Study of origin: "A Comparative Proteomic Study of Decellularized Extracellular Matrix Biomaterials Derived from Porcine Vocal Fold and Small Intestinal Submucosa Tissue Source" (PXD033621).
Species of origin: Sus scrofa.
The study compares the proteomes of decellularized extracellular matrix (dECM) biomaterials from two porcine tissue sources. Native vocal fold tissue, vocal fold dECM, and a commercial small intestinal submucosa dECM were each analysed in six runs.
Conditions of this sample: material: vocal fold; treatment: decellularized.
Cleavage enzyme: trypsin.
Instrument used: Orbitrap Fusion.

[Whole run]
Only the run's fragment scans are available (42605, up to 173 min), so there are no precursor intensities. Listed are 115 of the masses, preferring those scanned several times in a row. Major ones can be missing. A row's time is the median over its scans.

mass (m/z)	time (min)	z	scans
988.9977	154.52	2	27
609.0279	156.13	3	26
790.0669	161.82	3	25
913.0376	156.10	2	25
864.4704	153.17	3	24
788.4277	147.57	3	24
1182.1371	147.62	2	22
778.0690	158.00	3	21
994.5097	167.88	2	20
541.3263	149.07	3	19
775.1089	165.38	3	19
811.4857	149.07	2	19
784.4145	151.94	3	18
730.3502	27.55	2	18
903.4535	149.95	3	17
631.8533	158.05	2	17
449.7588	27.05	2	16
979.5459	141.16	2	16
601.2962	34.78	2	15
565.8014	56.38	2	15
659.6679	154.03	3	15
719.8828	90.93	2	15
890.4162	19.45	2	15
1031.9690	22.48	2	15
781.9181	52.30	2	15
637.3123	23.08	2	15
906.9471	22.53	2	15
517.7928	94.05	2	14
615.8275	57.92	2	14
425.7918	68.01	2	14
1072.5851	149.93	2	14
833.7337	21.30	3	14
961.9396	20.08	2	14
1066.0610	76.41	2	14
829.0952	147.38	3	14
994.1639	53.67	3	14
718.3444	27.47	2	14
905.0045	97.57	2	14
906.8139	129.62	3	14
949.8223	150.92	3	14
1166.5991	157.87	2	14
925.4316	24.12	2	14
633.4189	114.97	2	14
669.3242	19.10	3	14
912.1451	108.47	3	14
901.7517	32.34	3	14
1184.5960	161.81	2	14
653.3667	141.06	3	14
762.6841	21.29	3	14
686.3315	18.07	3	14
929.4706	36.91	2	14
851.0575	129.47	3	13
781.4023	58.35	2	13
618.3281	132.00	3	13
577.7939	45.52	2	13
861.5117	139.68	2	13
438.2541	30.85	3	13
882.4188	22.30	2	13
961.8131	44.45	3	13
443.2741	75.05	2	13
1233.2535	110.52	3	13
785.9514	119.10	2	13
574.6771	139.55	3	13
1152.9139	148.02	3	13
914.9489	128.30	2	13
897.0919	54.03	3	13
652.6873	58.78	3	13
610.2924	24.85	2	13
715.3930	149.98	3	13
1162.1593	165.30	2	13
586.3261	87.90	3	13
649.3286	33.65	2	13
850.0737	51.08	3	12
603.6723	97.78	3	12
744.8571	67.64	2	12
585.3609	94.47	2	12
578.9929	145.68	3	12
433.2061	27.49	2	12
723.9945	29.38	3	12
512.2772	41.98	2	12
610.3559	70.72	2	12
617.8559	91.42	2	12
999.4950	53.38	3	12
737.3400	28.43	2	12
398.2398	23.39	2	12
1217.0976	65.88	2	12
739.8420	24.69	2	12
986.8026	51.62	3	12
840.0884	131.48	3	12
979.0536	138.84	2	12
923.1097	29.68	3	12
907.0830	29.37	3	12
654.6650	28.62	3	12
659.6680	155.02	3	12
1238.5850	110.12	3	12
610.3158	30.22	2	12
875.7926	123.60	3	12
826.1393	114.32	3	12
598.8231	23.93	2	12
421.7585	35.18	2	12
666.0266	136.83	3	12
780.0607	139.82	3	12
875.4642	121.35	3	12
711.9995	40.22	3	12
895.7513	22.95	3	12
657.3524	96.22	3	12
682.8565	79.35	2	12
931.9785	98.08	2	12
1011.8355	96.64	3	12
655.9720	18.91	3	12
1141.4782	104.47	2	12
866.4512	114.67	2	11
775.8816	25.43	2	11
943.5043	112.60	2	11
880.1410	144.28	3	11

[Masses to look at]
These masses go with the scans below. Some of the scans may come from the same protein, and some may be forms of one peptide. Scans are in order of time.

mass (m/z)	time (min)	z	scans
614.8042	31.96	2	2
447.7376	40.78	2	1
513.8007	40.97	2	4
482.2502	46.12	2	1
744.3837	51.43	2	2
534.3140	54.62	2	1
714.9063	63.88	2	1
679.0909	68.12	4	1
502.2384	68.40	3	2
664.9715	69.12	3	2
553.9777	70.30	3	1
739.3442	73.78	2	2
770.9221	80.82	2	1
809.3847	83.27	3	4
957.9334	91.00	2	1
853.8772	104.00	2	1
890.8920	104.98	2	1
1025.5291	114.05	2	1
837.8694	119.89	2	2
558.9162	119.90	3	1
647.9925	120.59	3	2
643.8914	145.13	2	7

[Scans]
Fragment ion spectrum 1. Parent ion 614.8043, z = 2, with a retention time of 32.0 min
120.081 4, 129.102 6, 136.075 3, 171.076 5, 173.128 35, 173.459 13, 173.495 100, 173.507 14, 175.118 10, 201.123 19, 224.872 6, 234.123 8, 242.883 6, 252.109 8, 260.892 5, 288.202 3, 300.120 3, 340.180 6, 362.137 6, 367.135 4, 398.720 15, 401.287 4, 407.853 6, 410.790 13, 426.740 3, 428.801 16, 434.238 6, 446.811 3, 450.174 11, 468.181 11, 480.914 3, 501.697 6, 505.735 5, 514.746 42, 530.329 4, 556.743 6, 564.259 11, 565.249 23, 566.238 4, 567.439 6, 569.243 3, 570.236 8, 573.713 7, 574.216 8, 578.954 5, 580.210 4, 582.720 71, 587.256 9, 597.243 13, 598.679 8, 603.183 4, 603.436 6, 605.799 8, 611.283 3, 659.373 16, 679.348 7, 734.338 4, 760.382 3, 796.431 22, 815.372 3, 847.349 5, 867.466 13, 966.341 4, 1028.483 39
Explained peaks: 173.128 = a2 | 175.118 = y1 | 201.123 = b2 | 288.202 = y2 | 362.137 = b3 | 398.720 = y6++ | 401.287 = y3 | 434.238 = y7++ | 505.735 = y8-H2O++ | 514.746 = y8++ | 530.329 = y4 | 570.236 = b5 | 605.799 = parent-H2O++ | 659.373 = y5 | 796.431 = y6 | 867.466 = y7 | 1028.483 = y8
Peptide: TVC[+58.0055]AHEELLR (99%)
From: Microfibrillar-associated protein 2 (A0A8D0MTF1)

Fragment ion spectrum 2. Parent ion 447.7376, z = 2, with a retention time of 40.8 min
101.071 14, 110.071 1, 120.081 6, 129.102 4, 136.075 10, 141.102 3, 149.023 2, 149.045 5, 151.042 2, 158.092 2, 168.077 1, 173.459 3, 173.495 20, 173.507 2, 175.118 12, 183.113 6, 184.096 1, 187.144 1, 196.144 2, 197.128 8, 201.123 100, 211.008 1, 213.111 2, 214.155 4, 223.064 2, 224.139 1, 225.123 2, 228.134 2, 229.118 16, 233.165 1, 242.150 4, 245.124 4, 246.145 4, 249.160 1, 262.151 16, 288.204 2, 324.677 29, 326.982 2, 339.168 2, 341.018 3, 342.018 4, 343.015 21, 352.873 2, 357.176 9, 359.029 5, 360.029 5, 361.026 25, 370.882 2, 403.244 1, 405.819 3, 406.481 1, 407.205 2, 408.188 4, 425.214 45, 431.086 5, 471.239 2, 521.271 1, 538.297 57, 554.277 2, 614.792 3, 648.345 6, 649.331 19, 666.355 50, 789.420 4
Explained peaks: 101.071 = imm Q | 136.075 = imm Y | 158.092 = y1-NH3 | 175.118 = y1 | 201.123 = a2 | 214.155 = LQ-CO internal | 229.118 = b2 | 242.150 = LQ internal | 245.124 = y2-NH3 | 262.151 = y2 | 324.677 = y5-H2O++ | 339.168 = b3-H2O | 357.176 = b3 | 407.205 = y3-H2O | 408.188 = y3-NH3 | 425.214 = y3 | 521.271 = y4-NH3 | 538.297 = y4 | 648.345 = y5-H2O | 649.331 = y5-NH3 | 666.355 = y5
Peptide: DLQIYSR (99%)
From: Unconventional myosin-Ic (MYO1C, A0A8D0UZV8)

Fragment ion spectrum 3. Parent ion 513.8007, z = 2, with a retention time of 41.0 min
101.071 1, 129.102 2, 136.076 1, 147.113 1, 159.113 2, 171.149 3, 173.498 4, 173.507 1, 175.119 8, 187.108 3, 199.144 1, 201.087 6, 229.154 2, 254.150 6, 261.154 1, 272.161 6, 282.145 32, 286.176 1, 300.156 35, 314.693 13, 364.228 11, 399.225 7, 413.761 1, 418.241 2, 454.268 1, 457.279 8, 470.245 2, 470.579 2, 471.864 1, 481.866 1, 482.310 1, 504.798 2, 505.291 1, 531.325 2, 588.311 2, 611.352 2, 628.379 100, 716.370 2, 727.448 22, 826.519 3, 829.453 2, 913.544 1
Explained peaks: 159.113 = SV-CO internal | 171.149 = VV-CO internal | 175.119 = y1 | 187.108 = SV internal | 199.144 = VV internal | 201.087 = b2 | 272.161 = a3 | 282.145 = b3-H2O | 286.176 = SVV internal | 300.156 = b3 | 314.693 = y5++ | 364.228 = y6++ | 399.225 = b4 | 413.761 = y7++ | 418.241 = y3 | 454.268 = PLKD internal | 457.279 = y8++ | 504.798 = parent-H2O++ | 505.291 = parent-NH3++ | 531.325 = y4 | 611.352 = y5-NH3 | 628.379 = y5 | 727.448 = y6 | 826.519 = y7 | 913.544 = y8
Peptide: [+42.0106]-ASVVPLKDR (99%)
From: ATP synthase F(0) complex subunit f, mitochondrial (ATP5MF, Q95339)

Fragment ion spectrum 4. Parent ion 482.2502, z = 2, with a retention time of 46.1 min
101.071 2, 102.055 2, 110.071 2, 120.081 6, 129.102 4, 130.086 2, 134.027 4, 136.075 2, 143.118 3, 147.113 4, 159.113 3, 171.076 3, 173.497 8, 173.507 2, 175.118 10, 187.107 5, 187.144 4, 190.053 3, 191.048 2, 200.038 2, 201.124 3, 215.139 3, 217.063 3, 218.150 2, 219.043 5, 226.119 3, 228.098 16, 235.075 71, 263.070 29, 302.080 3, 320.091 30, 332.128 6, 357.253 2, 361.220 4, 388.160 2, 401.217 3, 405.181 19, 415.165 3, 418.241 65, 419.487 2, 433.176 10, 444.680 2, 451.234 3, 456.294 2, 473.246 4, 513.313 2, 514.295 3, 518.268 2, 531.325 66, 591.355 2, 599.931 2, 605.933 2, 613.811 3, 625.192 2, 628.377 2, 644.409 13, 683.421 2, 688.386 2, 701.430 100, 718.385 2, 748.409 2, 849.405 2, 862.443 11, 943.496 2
Explained peaks: 159.113 = SV-CO internal | 175.118 = y1 | 187.107 = SV internal | 191.048 = C[+58.0055]G-CO internal | 219.043 = C[+58.0055]G internal | 235.075 = a2 | 263.070 = b2 | 302.080 = b3-H2O | 320.091 = b3 | 332.128 = C[+58.0055]GL internal | 361.220 = y3 | 401.217 = y4-NH3 | 405.181 = a4 | 415.165 = b4-H2O | 418.241 = y4 | 433.176 = b4 | 473.246 = parent-H2O++ | 513.313 = y5-H2O | 514.295 = y5-NH3 | 531.325 = y5 | 644.409 = y6 | 683.421 = y7-H2O | 701.430 = y7 | 862.443 = y8
Peptide: TC[+58.0055]GLIGSVR (99%)
From: GDP-mannose 4,6-dehydratase (A0A8D0N0M0)

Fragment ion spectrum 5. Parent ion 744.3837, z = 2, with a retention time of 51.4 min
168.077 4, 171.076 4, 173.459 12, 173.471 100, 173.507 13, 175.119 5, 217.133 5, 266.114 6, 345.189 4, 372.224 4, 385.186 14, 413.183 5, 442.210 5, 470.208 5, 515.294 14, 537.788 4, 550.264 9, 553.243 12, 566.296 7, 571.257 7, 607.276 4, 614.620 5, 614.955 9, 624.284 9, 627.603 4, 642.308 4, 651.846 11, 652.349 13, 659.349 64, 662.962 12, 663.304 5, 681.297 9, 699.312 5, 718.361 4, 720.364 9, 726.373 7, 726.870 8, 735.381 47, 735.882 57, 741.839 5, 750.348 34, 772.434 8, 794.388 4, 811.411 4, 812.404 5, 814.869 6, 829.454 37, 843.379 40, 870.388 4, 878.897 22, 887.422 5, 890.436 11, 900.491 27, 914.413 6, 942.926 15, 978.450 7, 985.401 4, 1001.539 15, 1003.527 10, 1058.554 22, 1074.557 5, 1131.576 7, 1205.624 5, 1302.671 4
Explained peaks: 168.077 = b2-H2O | 171.076 = P[+15.9949]G internal | 175.119 = y1 | 266.114 = b3-NH3 | 413.183 = b4-NH3 | 470.208 = b5-NH3 | 571.257 = b6-NH3 | 651.846 = y13++ | 652.349 = y13++ iso1 | 659.349 = y6 | 699.312 = b8-NH3 | 735.381 = parent-H2O++ | 735.882 = parent-NH3++ | 772.434 = y7 | 811.411 = b9-H2O | 812.404 = b9-NH3 | 829.454 = y8 | 900.491 = y9 | 1001.539 = y10 | 1058.554 = y11 | 1205.624 = y12 | 1302.671 = y13
Peptide: QGPFGTAGLP[+15.9949]GQSVR (70%)
From: Collagen alpha-6(IV) chain isoform 3 (A0A480QW40), if the peptide is right

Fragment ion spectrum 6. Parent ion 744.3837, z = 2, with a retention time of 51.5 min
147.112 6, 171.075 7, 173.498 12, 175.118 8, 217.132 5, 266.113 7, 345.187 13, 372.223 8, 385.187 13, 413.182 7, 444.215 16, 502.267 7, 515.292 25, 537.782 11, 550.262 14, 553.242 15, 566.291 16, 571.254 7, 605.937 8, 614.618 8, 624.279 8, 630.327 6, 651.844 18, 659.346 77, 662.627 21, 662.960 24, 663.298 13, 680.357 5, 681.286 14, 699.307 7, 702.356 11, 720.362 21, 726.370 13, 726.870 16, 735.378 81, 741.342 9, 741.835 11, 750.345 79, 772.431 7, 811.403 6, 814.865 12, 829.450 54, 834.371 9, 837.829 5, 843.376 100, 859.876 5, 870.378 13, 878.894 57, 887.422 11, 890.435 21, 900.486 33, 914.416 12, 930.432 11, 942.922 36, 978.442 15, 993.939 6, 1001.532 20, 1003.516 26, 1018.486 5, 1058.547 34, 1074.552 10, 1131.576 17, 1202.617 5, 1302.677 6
Explained peaks: 175.118 = y1 | 266.113 = b3-NH3 | 413.182 = b4-NH3 | 571.254 = b6-NH3 | 651.844 = y13++ | 659.346 = y6 | 680.357 = y14++ | 699.307 = b8-NH3 | 735.378 = parent-H2O++ | 772.431 = y7 | 811.403 = b9-H2O | 829.450 = y8 | 900.486 = y9 | 1001.532 = y10 | 1058.547 = y11 | 1302.677 = y13
Peptide: QGPFGTAGLP[+15.9949]GQSVR (70%)
From: Collagen alpha-6(IV) chain isoform 3 (A0A480QW40), if the peptide is right

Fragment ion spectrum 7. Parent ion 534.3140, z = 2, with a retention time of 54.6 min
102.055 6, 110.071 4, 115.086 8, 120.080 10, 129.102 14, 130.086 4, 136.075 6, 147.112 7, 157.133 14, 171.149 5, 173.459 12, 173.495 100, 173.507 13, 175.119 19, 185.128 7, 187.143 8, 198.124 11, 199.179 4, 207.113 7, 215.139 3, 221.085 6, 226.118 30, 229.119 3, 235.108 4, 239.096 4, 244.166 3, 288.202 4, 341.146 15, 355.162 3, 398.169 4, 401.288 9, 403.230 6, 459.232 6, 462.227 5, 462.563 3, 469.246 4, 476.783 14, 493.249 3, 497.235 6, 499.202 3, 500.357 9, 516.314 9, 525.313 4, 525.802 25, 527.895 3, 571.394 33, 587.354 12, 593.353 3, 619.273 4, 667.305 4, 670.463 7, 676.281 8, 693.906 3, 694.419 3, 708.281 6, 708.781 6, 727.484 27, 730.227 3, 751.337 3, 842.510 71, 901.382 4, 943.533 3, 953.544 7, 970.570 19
Explained peaks: 175.119 = y1 | 198.124 = a2 | 226.118 = b2 | 288.202 = y2 | 341.146 = b3 | 398.169 = b4 | 401.288 = y3 | 476.783 = y9-H2O++ | 497.235 = b5 | 500.357 = y4 | 525.313 = parent-H2O++ | 525.802 = parent-NH3++ | 571.394 = y5 | 670.463 = y6 | 727.484 = y7 | 842.510 = y8 | 953.544 = y9-NH3 | 970.570 = y9
Peptide: PQDGVAVLIR (99%)
From: Unconventional myosin-Ic (MYO1C, A0A8D0UZV8)

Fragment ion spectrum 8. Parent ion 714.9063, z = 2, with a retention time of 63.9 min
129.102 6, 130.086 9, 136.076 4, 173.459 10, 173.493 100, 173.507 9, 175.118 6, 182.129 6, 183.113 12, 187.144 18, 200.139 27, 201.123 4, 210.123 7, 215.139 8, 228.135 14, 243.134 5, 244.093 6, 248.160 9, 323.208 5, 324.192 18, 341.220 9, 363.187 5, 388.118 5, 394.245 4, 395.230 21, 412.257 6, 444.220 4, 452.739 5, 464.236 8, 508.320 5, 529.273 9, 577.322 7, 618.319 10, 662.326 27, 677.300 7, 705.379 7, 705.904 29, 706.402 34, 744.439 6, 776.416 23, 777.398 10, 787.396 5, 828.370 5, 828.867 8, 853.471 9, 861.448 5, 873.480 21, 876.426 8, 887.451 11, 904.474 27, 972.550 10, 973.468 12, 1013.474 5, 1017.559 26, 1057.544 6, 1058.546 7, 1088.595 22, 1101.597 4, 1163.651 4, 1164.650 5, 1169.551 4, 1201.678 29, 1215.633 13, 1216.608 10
Explained peaks: 129.102 = y1-H2O | 130.086 = y1-NH3 | 187.144 = LT-CO internal | 200.139 = a2 | 210.123 = b2-H2O | 215.139 = LT internal | 228.135 = b2 | 248.160 = y2 | 323.208 = b3-H2O | 324.192 = b3-NH3 | 341.220 = b3 | 363.187 = y3 | 394.245 = b4-H2O | 395.230 = b4-NH3 | 412.257 = b4 | 452.739 = y8++ | 464.236 = y4 | 577.322 = y5 | 705.379 = y6 | 705.904 = parent-H2O++ | 706.402 = parent-H2O++ iso1 | 776.416 = y7 | 887.451 = y8-NH3 | 904.474 = y8 | 1017.559 = y9 | 1088.595 = y10 | 1163.651 = b11-H2O | 1164.650 = b11-H2O iso1 | 1201.678 = y11
Peptide: QVLALQAQLTDTK (99%)
From: Myosin-10 (A0A480IV48)

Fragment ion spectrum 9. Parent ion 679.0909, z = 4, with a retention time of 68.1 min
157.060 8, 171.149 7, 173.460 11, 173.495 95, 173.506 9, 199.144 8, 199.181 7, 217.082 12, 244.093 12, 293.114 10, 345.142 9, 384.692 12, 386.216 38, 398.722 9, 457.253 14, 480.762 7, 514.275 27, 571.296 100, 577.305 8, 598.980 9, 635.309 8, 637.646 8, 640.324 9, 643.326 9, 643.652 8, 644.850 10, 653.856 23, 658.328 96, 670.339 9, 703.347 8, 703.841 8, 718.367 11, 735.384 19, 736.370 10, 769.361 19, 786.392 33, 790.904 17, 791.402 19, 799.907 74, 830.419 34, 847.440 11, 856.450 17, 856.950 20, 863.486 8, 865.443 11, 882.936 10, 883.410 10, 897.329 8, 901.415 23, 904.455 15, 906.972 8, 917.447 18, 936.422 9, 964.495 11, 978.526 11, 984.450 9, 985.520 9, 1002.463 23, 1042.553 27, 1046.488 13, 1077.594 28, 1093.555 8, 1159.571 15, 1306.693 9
Explained peaks: 217.082 = TD internal | 244.093 = DQ internal | 293.114 = YE internal | 345.142 = TDQ internal | 384.692 = y9-H2O++ | 386.216 = y4 | 457.253 = y5 | 480.762 = b8-H2O++ | 514.275 = y6 | 571.296 = y7 | 643.326 = b17+++ | 644.850 = b12-H2O++ | 653.856 = b12++ | 658.328 = y8 | 735.384 = b13++ | 769.361 = y9-NH3 | 786.392 = y9 | 790.904 = b14-H2O++ | 791.402 = b14-NH3++ | 799.907 = b14++ | 847.440 = b7-H2O | 856.450 = b15++ | 856.950 = b15++ iso1 | 865.443 = b7 | 883.410 = y10-H2O | 901.415 = y10 | 906.972 = b16++ | 964.495 = b17++ | 978.526 = b8 | 984.450 = y11-H2O | 1002.463 = y11 | 1077.594 = b9 | 1306.693 = b12
Peptide: EEIHKDLLVTGAYEITDQSGGAGGPR (99%)
From: GOLD domain-containing protein (A0A8D1F049)

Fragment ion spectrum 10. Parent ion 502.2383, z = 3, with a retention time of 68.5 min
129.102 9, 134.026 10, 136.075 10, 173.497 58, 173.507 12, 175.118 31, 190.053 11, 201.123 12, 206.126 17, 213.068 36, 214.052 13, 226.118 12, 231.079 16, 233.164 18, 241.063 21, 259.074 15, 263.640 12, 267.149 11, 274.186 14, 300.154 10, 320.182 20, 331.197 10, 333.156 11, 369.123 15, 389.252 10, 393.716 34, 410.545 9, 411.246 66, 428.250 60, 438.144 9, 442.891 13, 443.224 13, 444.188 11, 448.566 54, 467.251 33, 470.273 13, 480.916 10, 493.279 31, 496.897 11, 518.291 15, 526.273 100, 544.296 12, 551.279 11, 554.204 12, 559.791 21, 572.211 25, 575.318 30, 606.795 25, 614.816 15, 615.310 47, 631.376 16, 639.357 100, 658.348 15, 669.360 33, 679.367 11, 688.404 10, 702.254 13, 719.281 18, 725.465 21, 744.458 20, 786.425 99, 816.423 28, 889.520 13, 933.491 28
Explained peaks: 134.026 = a1 | 175.118 = y1 | 206.126 = y3++ | 226.118 = PQ internal | 231.079 = a2 | 241.063 = b2-H2O | 259.074 = b2 | 263.640 = y4++ | 274.186 = y2 | 320.182 = y5++ | 333.156 = NAF internal | 369.123 = b3-H2O | 393.716 = y6++ | 411.246 = y3 | 448.566 = y11+++ | 467.251 = y7++ | 526.273 = y4 | 551.279 = y9-NH3++ | 554.204 = b5-H2O | 559.791 = y9++ | 572.211 = b5 | 614.816 = y10-H2O++ | 615.310 = y10-NH3++ | 639.357 = y5 | 702.254 = b6-NH3 | 719.281 = b6 | 786.425 = y6 | 933.491 = y7
Peptide: C[+58.0055]PQNAFFLDHVR (99%)
From: Unconventional myosin-Ic (MYO1C, A0A8D0UZV8)

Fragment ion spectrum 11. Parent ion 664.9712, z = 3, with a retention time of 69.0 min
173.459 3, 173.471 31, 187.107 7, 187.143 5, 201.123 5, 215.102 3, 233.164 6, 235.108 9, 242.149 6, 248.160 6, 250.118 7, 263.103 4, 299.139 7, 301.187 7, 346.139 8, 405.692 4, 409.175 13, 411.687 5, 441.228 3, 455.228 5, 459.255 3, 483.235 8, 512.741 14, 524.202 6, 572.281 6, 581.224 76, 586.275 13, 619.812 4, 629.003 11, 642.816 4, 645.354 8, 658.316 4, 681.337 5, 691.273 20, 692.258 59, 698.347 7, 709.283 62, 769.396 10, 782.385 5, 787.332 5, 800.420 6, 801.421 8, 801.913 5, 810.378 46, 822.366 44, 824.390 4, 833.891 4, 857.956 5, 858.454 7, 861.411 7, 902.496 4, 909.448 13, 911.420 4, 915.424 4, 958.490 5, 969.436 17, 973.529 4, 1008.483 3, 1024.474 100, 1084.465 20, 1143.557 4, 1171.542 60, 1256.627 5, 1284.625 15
Explained peaks: 187.107 = VD-CO internal | 215.102 = VD internal | 235.108 = DF-CO internal | 242.149 = LQ internal | 248.160 = y2 | 263.103 = DF internal | 299.139 = a2 | 346.139 = y6-H2O++ | 405.692 = b6++ | 409.175 = y3 | 411.687 = y7++ | 455.228 = b7++ | 483.235 = b3 | 512.741 = b8++ | 524.202 = y4 | 581.224 = y5 | 586.275 = b9++ | 642.816 = b10++ | 681.337 = b5 | 691.273 = y6-H2O | 692.258 = y6-NH3 | 709.283 = y6 | 782.385 = a6 | 810.378 = b6 | 822.366 = y7 | 833.891 = y14++ | 909.448 = b7 | 915.424 = y15++ | 969.436 = y8 | 1024.474 = b8 | 1084.465 = y9 | 1171.542 = b9 | 1256.627 = a10 | 1284.625 = b10
Peptide: YYRPTEVDFLQGDC[+58.0055]TK (99%)
From: GDP-mannose 4,6-dehydratase (A0A8D0N0M0)

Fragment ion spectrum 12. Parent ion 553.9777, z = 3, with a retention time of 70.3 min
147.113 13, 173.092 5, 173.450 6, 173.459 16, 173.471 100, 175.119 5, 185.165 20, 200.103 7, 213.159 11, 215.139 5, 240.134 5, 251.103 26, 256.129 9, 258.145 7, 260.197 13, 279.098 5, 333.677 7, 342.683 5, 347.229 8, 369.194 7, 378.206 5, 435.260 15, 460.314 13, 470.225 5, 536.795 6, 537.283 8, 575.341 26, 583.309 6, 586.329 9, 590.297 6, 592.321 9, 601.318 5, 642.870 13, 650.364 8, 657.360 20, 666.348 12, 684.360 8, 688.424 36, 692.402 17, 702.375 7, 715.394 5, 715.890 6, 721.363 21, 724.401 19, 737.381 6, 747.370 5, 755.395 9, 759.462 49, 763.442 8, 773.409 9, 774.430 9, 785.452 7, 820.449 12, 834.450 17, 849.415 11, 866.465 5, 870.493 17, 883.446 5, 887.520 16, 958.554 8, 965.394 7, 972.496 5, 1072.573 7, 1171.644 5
Explained peaks: 147.113 = y1 | 173.092 = TA internal | 200.103 = AQ internal | 215.139 = TL internal | 240.134 = b2-H2O | 258.145 = b2 | 260.197 = y2 | 342.683 = b6-H2O++ | 347.229 = y3 | 378.206 = b7-H2O++ | 435.260 = y8-H2O++ | 460.314 = y4 | 470.225 = b4-H2O | 575.341 = y5 | 583.309 = b5-H2O | 601.318 = b5 | 657.360 = b12++ | 684.360 = b6-H2O | 688.424 = y6 | 702.375 = b6 | 755.395 = b7-H2O | 759.462 = y7 | 773.409 = b7 | 870.493 = y8-NH3 | 883.446 = b8-H2O | 887.520 = y8 | 958.554 = y9 | 972.496 = b9
Peptide: EKETLTAQALDLSLK (99%)
From: Inter-alpha-trypsin inhibitor heavy chain H3 (ITIH3, A0A8D1VC03)

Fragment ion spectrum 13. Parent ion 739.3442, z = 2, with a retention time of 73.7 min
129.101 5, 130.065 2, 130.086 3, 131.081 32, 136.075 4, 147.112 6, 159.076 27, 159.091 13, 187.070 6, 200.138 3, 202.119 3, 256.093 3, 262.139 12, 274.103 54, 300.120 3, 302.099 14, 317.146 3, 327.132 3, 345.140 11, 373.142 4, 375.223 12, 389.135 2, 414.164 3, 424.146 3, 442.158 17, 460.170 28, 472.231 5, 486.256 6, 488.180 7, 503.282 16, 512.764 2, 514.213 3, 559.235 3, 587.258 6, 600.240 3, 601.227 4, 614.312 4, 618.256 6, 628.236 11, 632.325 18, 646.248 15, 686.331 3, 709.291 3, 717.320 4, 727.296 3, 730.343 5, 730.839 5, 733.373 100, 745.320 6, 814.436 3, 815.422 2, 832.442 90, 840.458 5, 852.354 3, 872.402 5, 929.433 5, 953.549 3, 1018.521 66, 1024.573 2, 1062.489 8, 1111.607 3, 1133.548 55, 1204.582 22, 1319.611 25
Explained peaks: 129.101 = y1-H2O | 130.086 = y1-NH3 | 131.081 = a2 | 147.112 = y1 | 159.076 = b2 | 159.091 = imm W | 187.070 = AD internal | 256.093 = b3-H2O | 262.139 = y2 | 274.103 = b3 | 302.099 = DAD internal | 317.146 = a4 | 327.132 = b4-H2O | 345.140 = b4 | 375.223 = y3 | 442.158 = b5-H2O | 460.170 = b5 | 486.256 = y4-NH3 | 488.180 = DADW internal | 503.282 = y4 | 614.312 = y5-H2O | 618.256 = a6 | 628.236 = b6-H2O | 632.325 = y5 | 646.248 = b6 | 717.320 = a7 | 730.343 = parent-H2O++ | 730.839 = parent-H2O++ iso1 | 733.373 = y6 | 745.320 = b7 | 814.436 = y7-H2O | 832.442 = y7 | 1018.521 = y8 | 1133.548 = y9 | 1204.582 = y10 | 1319.611 = y11
Peptide: SADADWVTEQLDK (99%)
From: Complement factor B (CFB, Q03710)

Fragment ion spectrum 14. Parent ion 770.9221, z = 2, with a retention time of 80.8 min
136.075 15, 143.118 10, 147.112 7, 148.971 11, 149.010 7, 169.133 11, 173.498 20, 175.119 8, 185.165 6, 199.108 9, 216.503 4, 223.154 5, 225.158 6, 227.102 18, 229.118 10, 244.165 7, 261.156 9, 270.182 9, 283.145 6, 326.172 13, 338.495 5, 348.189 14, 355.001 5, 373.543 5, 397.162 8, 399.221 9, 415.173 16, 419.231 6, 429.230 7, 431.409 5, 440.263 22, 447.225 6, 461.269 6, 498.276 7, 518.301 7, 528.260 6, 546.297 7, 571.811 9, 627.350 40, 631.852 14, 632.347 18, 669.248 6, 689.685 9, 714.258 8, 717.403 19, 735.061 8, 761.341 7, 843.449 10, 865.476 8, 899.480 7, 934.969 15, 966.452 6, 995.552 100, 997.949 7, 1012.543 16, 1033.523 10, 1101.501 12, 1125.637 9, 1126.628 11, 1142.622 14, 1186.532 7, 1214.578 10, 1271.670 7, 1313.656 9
Explained peaks: 143.118 = a2 | 147.112 = y1 | 244.165 = y2 | 270.182 = b3 | 399.221 = b4 | 498.276 = y10++ | 518.301 = a5 | 546.297 = b5 | 571.811 = y11++ | 627.350 = y6 | 995.552 = y10 | 1142.622 = y11 | 1271.670 = y12
Peptide: GLVEFPSAIPQTGPK (90%)
From: Reticulon (RTN1, A0A4X1WD33)

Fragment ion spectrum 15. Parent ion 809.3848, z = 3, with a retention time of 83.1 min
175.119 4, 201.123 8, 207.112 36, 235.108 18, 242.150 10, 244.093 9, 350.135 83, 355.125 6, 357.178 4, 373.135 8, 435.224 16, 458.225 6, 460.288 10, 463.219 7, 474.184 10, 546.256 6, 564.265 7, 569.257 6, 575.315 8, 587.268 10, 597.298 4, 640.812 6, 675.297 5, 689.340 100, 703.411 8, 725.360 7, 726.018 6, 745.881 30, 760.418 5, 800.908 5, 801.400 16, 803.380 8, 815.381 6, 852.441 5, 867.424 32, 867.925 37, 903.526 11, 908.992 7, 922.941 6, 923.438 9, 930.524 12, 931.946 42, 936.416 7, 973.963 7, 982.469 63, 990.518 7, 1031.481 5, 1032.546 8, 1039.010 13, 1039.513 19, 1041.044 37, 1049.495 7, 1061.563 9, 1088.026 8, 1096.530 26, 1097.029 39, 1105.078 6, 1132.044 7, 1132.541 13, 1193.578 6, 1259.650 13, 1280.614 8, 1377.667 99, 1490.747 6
Explained peaks: 175.119 = y1 | 201.123 = SL internal | 207.112 = a2 | 235.108 = b2 | 242.150 = QL internal | 244.093 = DQ internal | 350.135 = b3 | 355.125 = EDQ-H2O internal | 357.178 = DQL internal | 373.135 = EDQ internal | 435.224 = a4 | 460.288 = y4 | 463.219 = b4 | 474.184 = TEDQ internal | 546.256 = b5-H2O | 564.265 = b5 | 575.315 = y5 | 597.298 = y10++ | 640.812 = y11++ | 675.297 = b6-H2O | 689.340 = y12++ | 703.411 = y6 | 745.881 = y13++ | 800.908 = y14-H2O++ | 801.400 = y14-NH3++ | 803.380 = parent-H2O+++ | 867.424 = y15++ | 867.925 = y15++ iso1 | 903.526 = y8 | 922.941 = y16-H2O++ | 923.438 = y16-NH3++ | 931.946 = y16++ | 973.963 = y17-NH3++ | 982.469 = y17++ | 1039.010 = y18++ | 1039.513 = y18++ iso1 | 1096.530 = y19++ | 1097.029 = y19++ iso1 | 1132.044 = y20++ | 1132.541 = y20++ iso1 | 1193.578 = y10 | 1280.614 = y11 | 1377.667 = y12 | 1490.747 = y13
Peptide: YADLTEDQLPSC[+58.0055]ESLKDTIAR (99%)
From: Phosphoglycerate mutase (PGAM1, A0A8D0Z3F2)

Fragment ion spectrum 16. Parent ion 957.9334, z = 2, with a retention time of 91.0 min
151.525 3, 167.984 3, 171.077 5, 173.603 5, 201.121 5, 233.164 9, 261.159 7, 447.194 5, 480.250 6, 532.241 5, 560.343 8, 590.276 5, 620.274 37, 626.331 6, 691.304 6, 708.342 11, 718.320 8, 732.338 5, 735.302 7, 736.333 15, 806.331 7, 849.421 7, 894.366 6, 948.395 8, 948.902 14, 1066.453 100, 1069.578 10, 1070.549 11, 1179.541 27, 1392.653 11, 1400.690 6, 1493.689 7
Explained peaks: 233.164 = a2 | 261.159 = b2 | 590.276 = y10++ | 620.274 = y5 | 708.342 = a7 | 718.320 = b7-H2O | 735.302 = y6 | 736.333 = b7 | 806.331 = y7 | 849.421 = b8 | 1066.453 = y9 | 1179.541 = y10 | 1392.653 = b13 | 1493.689 = y14
Peptide: FLC[+58.0055]TGGVIPYADPNTC[+58.0055]K (99%)
From: Complement factor B (CFB, Q03710)

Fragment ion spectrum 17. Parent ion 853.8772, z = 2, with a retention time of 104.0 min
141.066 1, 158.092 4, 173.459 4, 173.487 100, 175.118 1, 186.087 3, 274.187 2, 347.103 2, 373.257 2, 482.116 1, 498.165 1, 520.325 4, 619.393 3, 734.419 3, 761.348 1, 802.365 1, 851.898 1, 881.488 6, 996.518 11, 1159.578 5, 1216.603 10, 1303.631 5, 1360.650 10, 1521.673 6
Explained peaks: 158.092 = a2 | 175.118 = y1 | 186.087 = b2 | 274.187 = y2 | 347.103 = b3 | 373.257 = y3 | 520.325 = y4 | 619.393 = y5 | 734.419 = y6 | 881.488 = y7 | 996.518 = y8 | 1159.578 = y9 | 1216.603 = y10 | 1303.631 = y11 | 1360.650 = y12 | 1521.673 = y13
Peptide: NAC[+58.0055]GSGYDFDVFVVR (99%)
From: NADH dehydrogenase [ubiquinone] flavoprotein 1, mitochondrial (NDUFV1, A0A8D1GLK1)

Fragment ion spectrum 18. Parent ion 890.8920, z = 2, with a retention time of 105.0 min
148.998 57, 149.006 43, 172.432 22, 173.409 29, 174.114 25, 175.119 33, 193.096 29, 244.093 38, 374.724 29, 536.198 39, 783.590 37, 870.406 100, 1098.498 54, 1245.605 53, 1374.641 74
Explained peaks: 244.093 = b3 | 536.198 = b5 | 870.406 = y7 | 1098.498 = y9 | 1245.605 = y10 | 1374.641 = y11
Peptide: DAGYEFDIC[+58.0055]FTSVQK (90%)
From: Phosphoglycerate mutase (PGAM1, A0A8D0Z3F2)

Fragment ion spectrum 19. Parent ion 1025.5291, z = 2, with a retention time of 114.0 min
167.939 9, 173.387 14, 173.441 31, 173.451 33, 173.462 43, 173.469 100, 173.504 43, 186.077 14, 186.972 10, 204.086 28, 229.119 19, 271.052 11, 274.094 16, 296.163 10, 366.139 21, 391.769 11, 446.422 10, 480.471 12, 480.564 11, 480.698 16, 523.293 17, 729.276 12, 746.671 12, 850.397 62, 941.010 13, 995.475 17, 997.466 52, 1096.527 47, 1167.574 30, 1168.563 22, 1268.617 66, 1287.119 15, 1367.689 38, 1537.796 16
Explained peaks: 296.163 = b3-H2O | 523.293 = y4 | 850.397 = y7 | 997.466 = y8 | 1096.527 = y9 | 1167.574 = y10 | 1268.617 = y11 | 1367.689 = y12 | 1537.796 = y14
Peptide: EALAQGLVTAVFPDDTFQK (90%)
From: Enoyl-CoA delta isomerase 2 (A0A4X1SLN2)

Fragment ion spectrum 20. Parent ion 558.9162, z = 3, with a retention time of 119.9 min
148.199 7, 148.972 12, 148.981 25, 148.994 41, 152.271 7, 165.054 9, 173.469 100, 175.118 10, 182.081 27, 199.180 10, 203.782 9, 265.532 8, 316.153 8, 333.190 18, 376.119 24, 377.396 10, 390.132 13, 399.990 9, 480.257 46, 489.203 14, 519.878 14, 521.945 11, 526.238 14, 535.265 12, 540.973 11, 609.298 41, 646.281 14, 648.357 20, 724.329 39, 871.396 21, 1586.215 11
Explained peaks: 175.118 = y1 | 316.153 = LSD internal | 333.190 = y3 | 376.119 = b3 | 390.132 = C[+58.0055]DL internal | 480.257 = y4 | 489.203 = b4 | 609.298 = y5 | 724.329 = y6 | 871.396 = y7
Peptide: VC[+58.0055]DLLSDFDEFSAR (99%)
From: Adenylosuccinate synthetase isozyme 1 (ADSS1, A4Z6H0)

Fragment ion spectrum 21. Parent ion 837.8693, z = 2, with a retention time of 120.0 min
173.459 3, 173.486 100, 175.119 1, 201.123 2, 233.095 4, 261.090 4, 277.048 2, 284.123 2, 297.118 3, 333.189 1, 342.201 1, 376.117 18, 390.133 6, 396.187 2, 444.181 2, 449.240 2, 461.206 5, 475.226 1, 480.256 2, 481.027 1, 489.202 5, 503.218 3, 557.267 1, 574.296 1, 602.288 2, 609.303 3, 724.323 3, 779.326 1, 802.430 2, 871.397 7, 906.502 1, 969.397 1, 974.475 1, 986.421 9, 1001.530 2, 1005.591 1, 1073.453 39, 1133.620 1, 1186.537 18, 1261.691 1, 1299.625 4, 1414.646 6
The same neutral mass as scan 20, at another charge and at about the same time. Recurring here: that scan's b3, b4, y1, y3, y4, y5, y6 and y7.
Explained peaks: 175.119 = y1 | 201.123 = LS internal | 233.095 = a2 | 261.090 = b2 | 277.048 = C[+58.0055]D internal | 333.189 = y3 | 342.201 = DLL internal | 376.117 = b3 | 390.133 = C[+58.0055]DL internal | 461.206 = a4 | 480.256 = y4 | 489.202 = b4 | 503.218 = C[+58.0055]DLL internal | 602.288 = b5 | 609.303 = y5 | 724.323 = y6 | 779.326 = y13-H2O++ | 871.397 = y7 | 969.397 = y8-NH3 | 986.421 = y8 | 1073.453 = y9 | 1186.537 = y10 | 1299.625 = y11 | 1414.646 = y12
Peptide: VC[+58.0055]DLLSDFDEFSAR (99%)
From: Adenylosuccinate synthetase isozyme 1 (ADSS1, A4Z6H0)

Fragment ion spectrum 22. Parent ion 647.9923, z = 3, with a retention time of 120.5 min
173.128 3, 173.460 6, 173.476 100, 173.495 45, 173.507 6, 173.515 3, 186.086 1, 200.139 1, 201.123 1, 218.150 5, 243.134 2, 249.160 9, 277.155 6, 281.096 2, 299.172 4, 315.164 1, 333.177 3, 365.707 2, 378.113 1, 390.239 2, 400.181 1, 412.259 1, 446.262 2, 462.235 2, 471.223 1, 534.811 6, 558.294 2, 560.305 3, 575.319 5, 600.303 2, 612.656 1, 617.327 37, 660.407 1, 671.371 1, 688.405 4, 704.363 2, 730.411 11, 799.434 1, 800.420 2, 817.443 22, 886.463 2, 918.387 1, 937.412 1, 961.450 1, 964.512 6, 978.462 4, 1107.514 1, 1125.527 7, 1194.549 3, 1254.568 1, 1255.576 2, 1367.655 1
Explained peaks: 186.086 = GQ internal | 200.139 = y2-H2O | 201.123 = y2-NH3 | 218.150 = y2 | 243.134 = LE internal | 249.160 = a2 | 277.155 = b2 | 299.172 = LGQ internal | 315.164 = y3-H2O | 333.177 = y3 | 365.707 = y7++ | 390.239 = b3 | 400.181 = GNLD internal | 412.259 = LGQL internal | 446.262 = y4 | 462.235 = YLGQ internal | 558.294 = b5-NH3 | 560.305 = y5 | 575.319 = b5 | 600.303 = y6-NH3 | 617.327 = y6 | 660.407 = a6 | 671.371 = b6-NH3 | 688.405 = b6 | 730.411 = y7 | 799.434 = b7-H2O | 800.420 = b7-NH3 | 817.443 = b7 | 964.512 = y9 | 978.462 = b8 | 1107.514 = b9-H2O | 1125.527 = b9 | 1194.549 = b10-H2O | 1254.568 = y11 | 1255.576 = y11 iso1 | 1367.655 = y12
Peptide: IYLGQLEC[+58.0055]FSLGNLDAK (99%)
From: GDP-mannose 4,6-dehydratase (A0A8D0N0M0)

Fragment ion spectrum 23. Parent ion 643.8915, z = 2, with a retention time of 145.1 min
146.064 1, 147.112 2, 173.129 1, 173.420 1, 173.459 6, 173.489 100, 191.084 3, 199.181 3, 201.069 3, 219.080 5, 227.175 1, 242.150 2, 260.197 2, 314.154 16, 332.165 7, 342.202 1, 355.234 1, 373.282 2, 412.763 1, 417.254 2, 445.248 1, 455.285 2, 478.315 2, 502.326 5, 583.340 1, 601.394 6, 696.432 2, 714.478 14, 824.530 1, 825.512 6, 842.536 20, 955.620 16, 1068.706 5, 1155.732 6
Explained peaks: 147.112 = y1 | 191.084 = a2 | 199.181 = LL-CO internal | 201.069 = b2-H2O | 219.080 = b2 | 227.175 = LL internal | 242.150 = LQ internal | 260.197 = y2 | 314.154 = b3-H2O | 332.165 = b3 | 342.202 = LVE internal | 355.234 = LLQ internal | 373.282 = y3 | 412.763 = y7-H2O++ | 417.254 = a4 | 445.248 = b4 | 455.285 = LVEI internal | 478.315 = y8++ | 502.326 = y4 | 601.394 = y5 | 714.478 = y6 | 824.530 = y7-H2O | 825.512 = y7-NH3 | 842.536 = y7 | 955.620 = y8 | 1068.706 = y9 | 1155.732 = y10
Peptide: MSLLQLVEILK (99%)
From: Unconventional myosin-Ic (MYO1C, A0A8D0UZV8)

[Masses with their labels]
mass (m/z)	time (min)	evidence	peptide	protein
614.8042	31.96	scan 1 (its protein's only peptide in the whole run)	TVC[+58.0055]AHEELLR	Microfibrillar-associated protein 2 (A0A8D0MTF1) (rests on one peptide)
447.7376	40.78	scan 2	DLQIYSR	MYO1C
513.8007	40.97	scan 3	[+42.0106]-ASVVPLKDR	ATP5MF
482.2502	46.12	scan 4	TC[+58.0055]GLIGSVR	GDP-mannose 4,6-dehydratase (A0A8D0N0M0)
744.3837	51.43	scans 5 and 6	QGPFGTAGLP[+15.9949]GQSVR (uncertain)	Collagen alpha-6(IV) chain isoform 3 (A0A480QW40), if the peptide is right
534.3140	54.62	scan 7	PQDGVAVLIR	MYO1C
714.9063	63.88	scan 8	QVLALQAQLTDTK	Myosin-10 (A0A480IV48)
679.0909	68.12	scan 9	EEIHKDLLVTGAYEITDQSGGAGGPR	GOLD domain-containing protein (A0A8D1F049)
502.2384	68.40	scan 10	C[+58.0055]PQNAFFLDHVR	MYO1C
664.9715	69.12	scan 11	YYRPTEVDFLQGDC[+58.0055]TK	GDP-mannose 4,6-dehydratase (A0A8D0N0M0)
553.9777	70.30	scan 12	EKETLTAQALDLSLK	ITIH3
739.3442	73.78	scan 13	SADADWVTEQLDK	CFB
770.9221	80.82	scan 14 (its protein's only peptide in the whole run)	GLVEFPSAIPQTGPK	RTN1 (rests on one peptide)
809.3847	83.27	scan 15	YADLTEDQLPSC[+58.0055]ESLKDTIAR	PGAM1
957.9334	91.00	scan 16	FLC[+58.0055]TGGVIPYADPNTC[+58.0055]K	CFB
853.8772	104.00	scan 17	NAC[+58.0055]GSGYDFDVFVVR	NDUFV1
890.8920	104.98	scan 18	DAGYEFDIC[+58.0055]FTSVQK	PGAM1
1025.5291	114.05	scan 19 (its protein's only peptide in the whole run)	EALAQGLVTAVFPDDTFQK	Enoyl-CoA delta isomerase 2 (A0A4X1SLN2) (rests on one peptide)
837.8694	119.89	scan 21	VC[+58.0055]DLLSDFDEFSAR	ADSS1
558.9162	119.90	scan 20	VC[+58.0055]DLLSDFDEFSAR	ADSS1
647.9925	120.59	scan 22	IYLGQLEC[+58.0055]FSLGNLDAK	GDP-mannose 4,6-dehydratase (A0A8D0N0M0)
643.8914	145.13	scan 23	MSLLQLVEILK	MYO1C

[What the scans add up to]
- Scans 2, 7, 10 and 23: 4 peptides of Unconventional myosin-Ic (MYO1C, A0A8D0UZV8). These scans cover residues 92-98, 606-616, 690-699 and 802-813 of its 1067 residues.
- Scans 4, 11 and 22: 3 peptides of GDP-mannose 4,6-dehydratase (A0A8D0N0M0). These scans cover residues 34-42, 123-139 and 216-231 of its 265 residues.
- Scans 13 and 16: 2 peptides of Complement factor B (CFB, Q03710). These scans cover residues 329-341 and 684-700 of its 765 residues.
- Scans 15 and 18: 2 peptides of Phosphoglycerate mutase (PGAM1, A0A8D0Z3F2). These scans cover residues 47-61 and 142-162 of its 262 residues.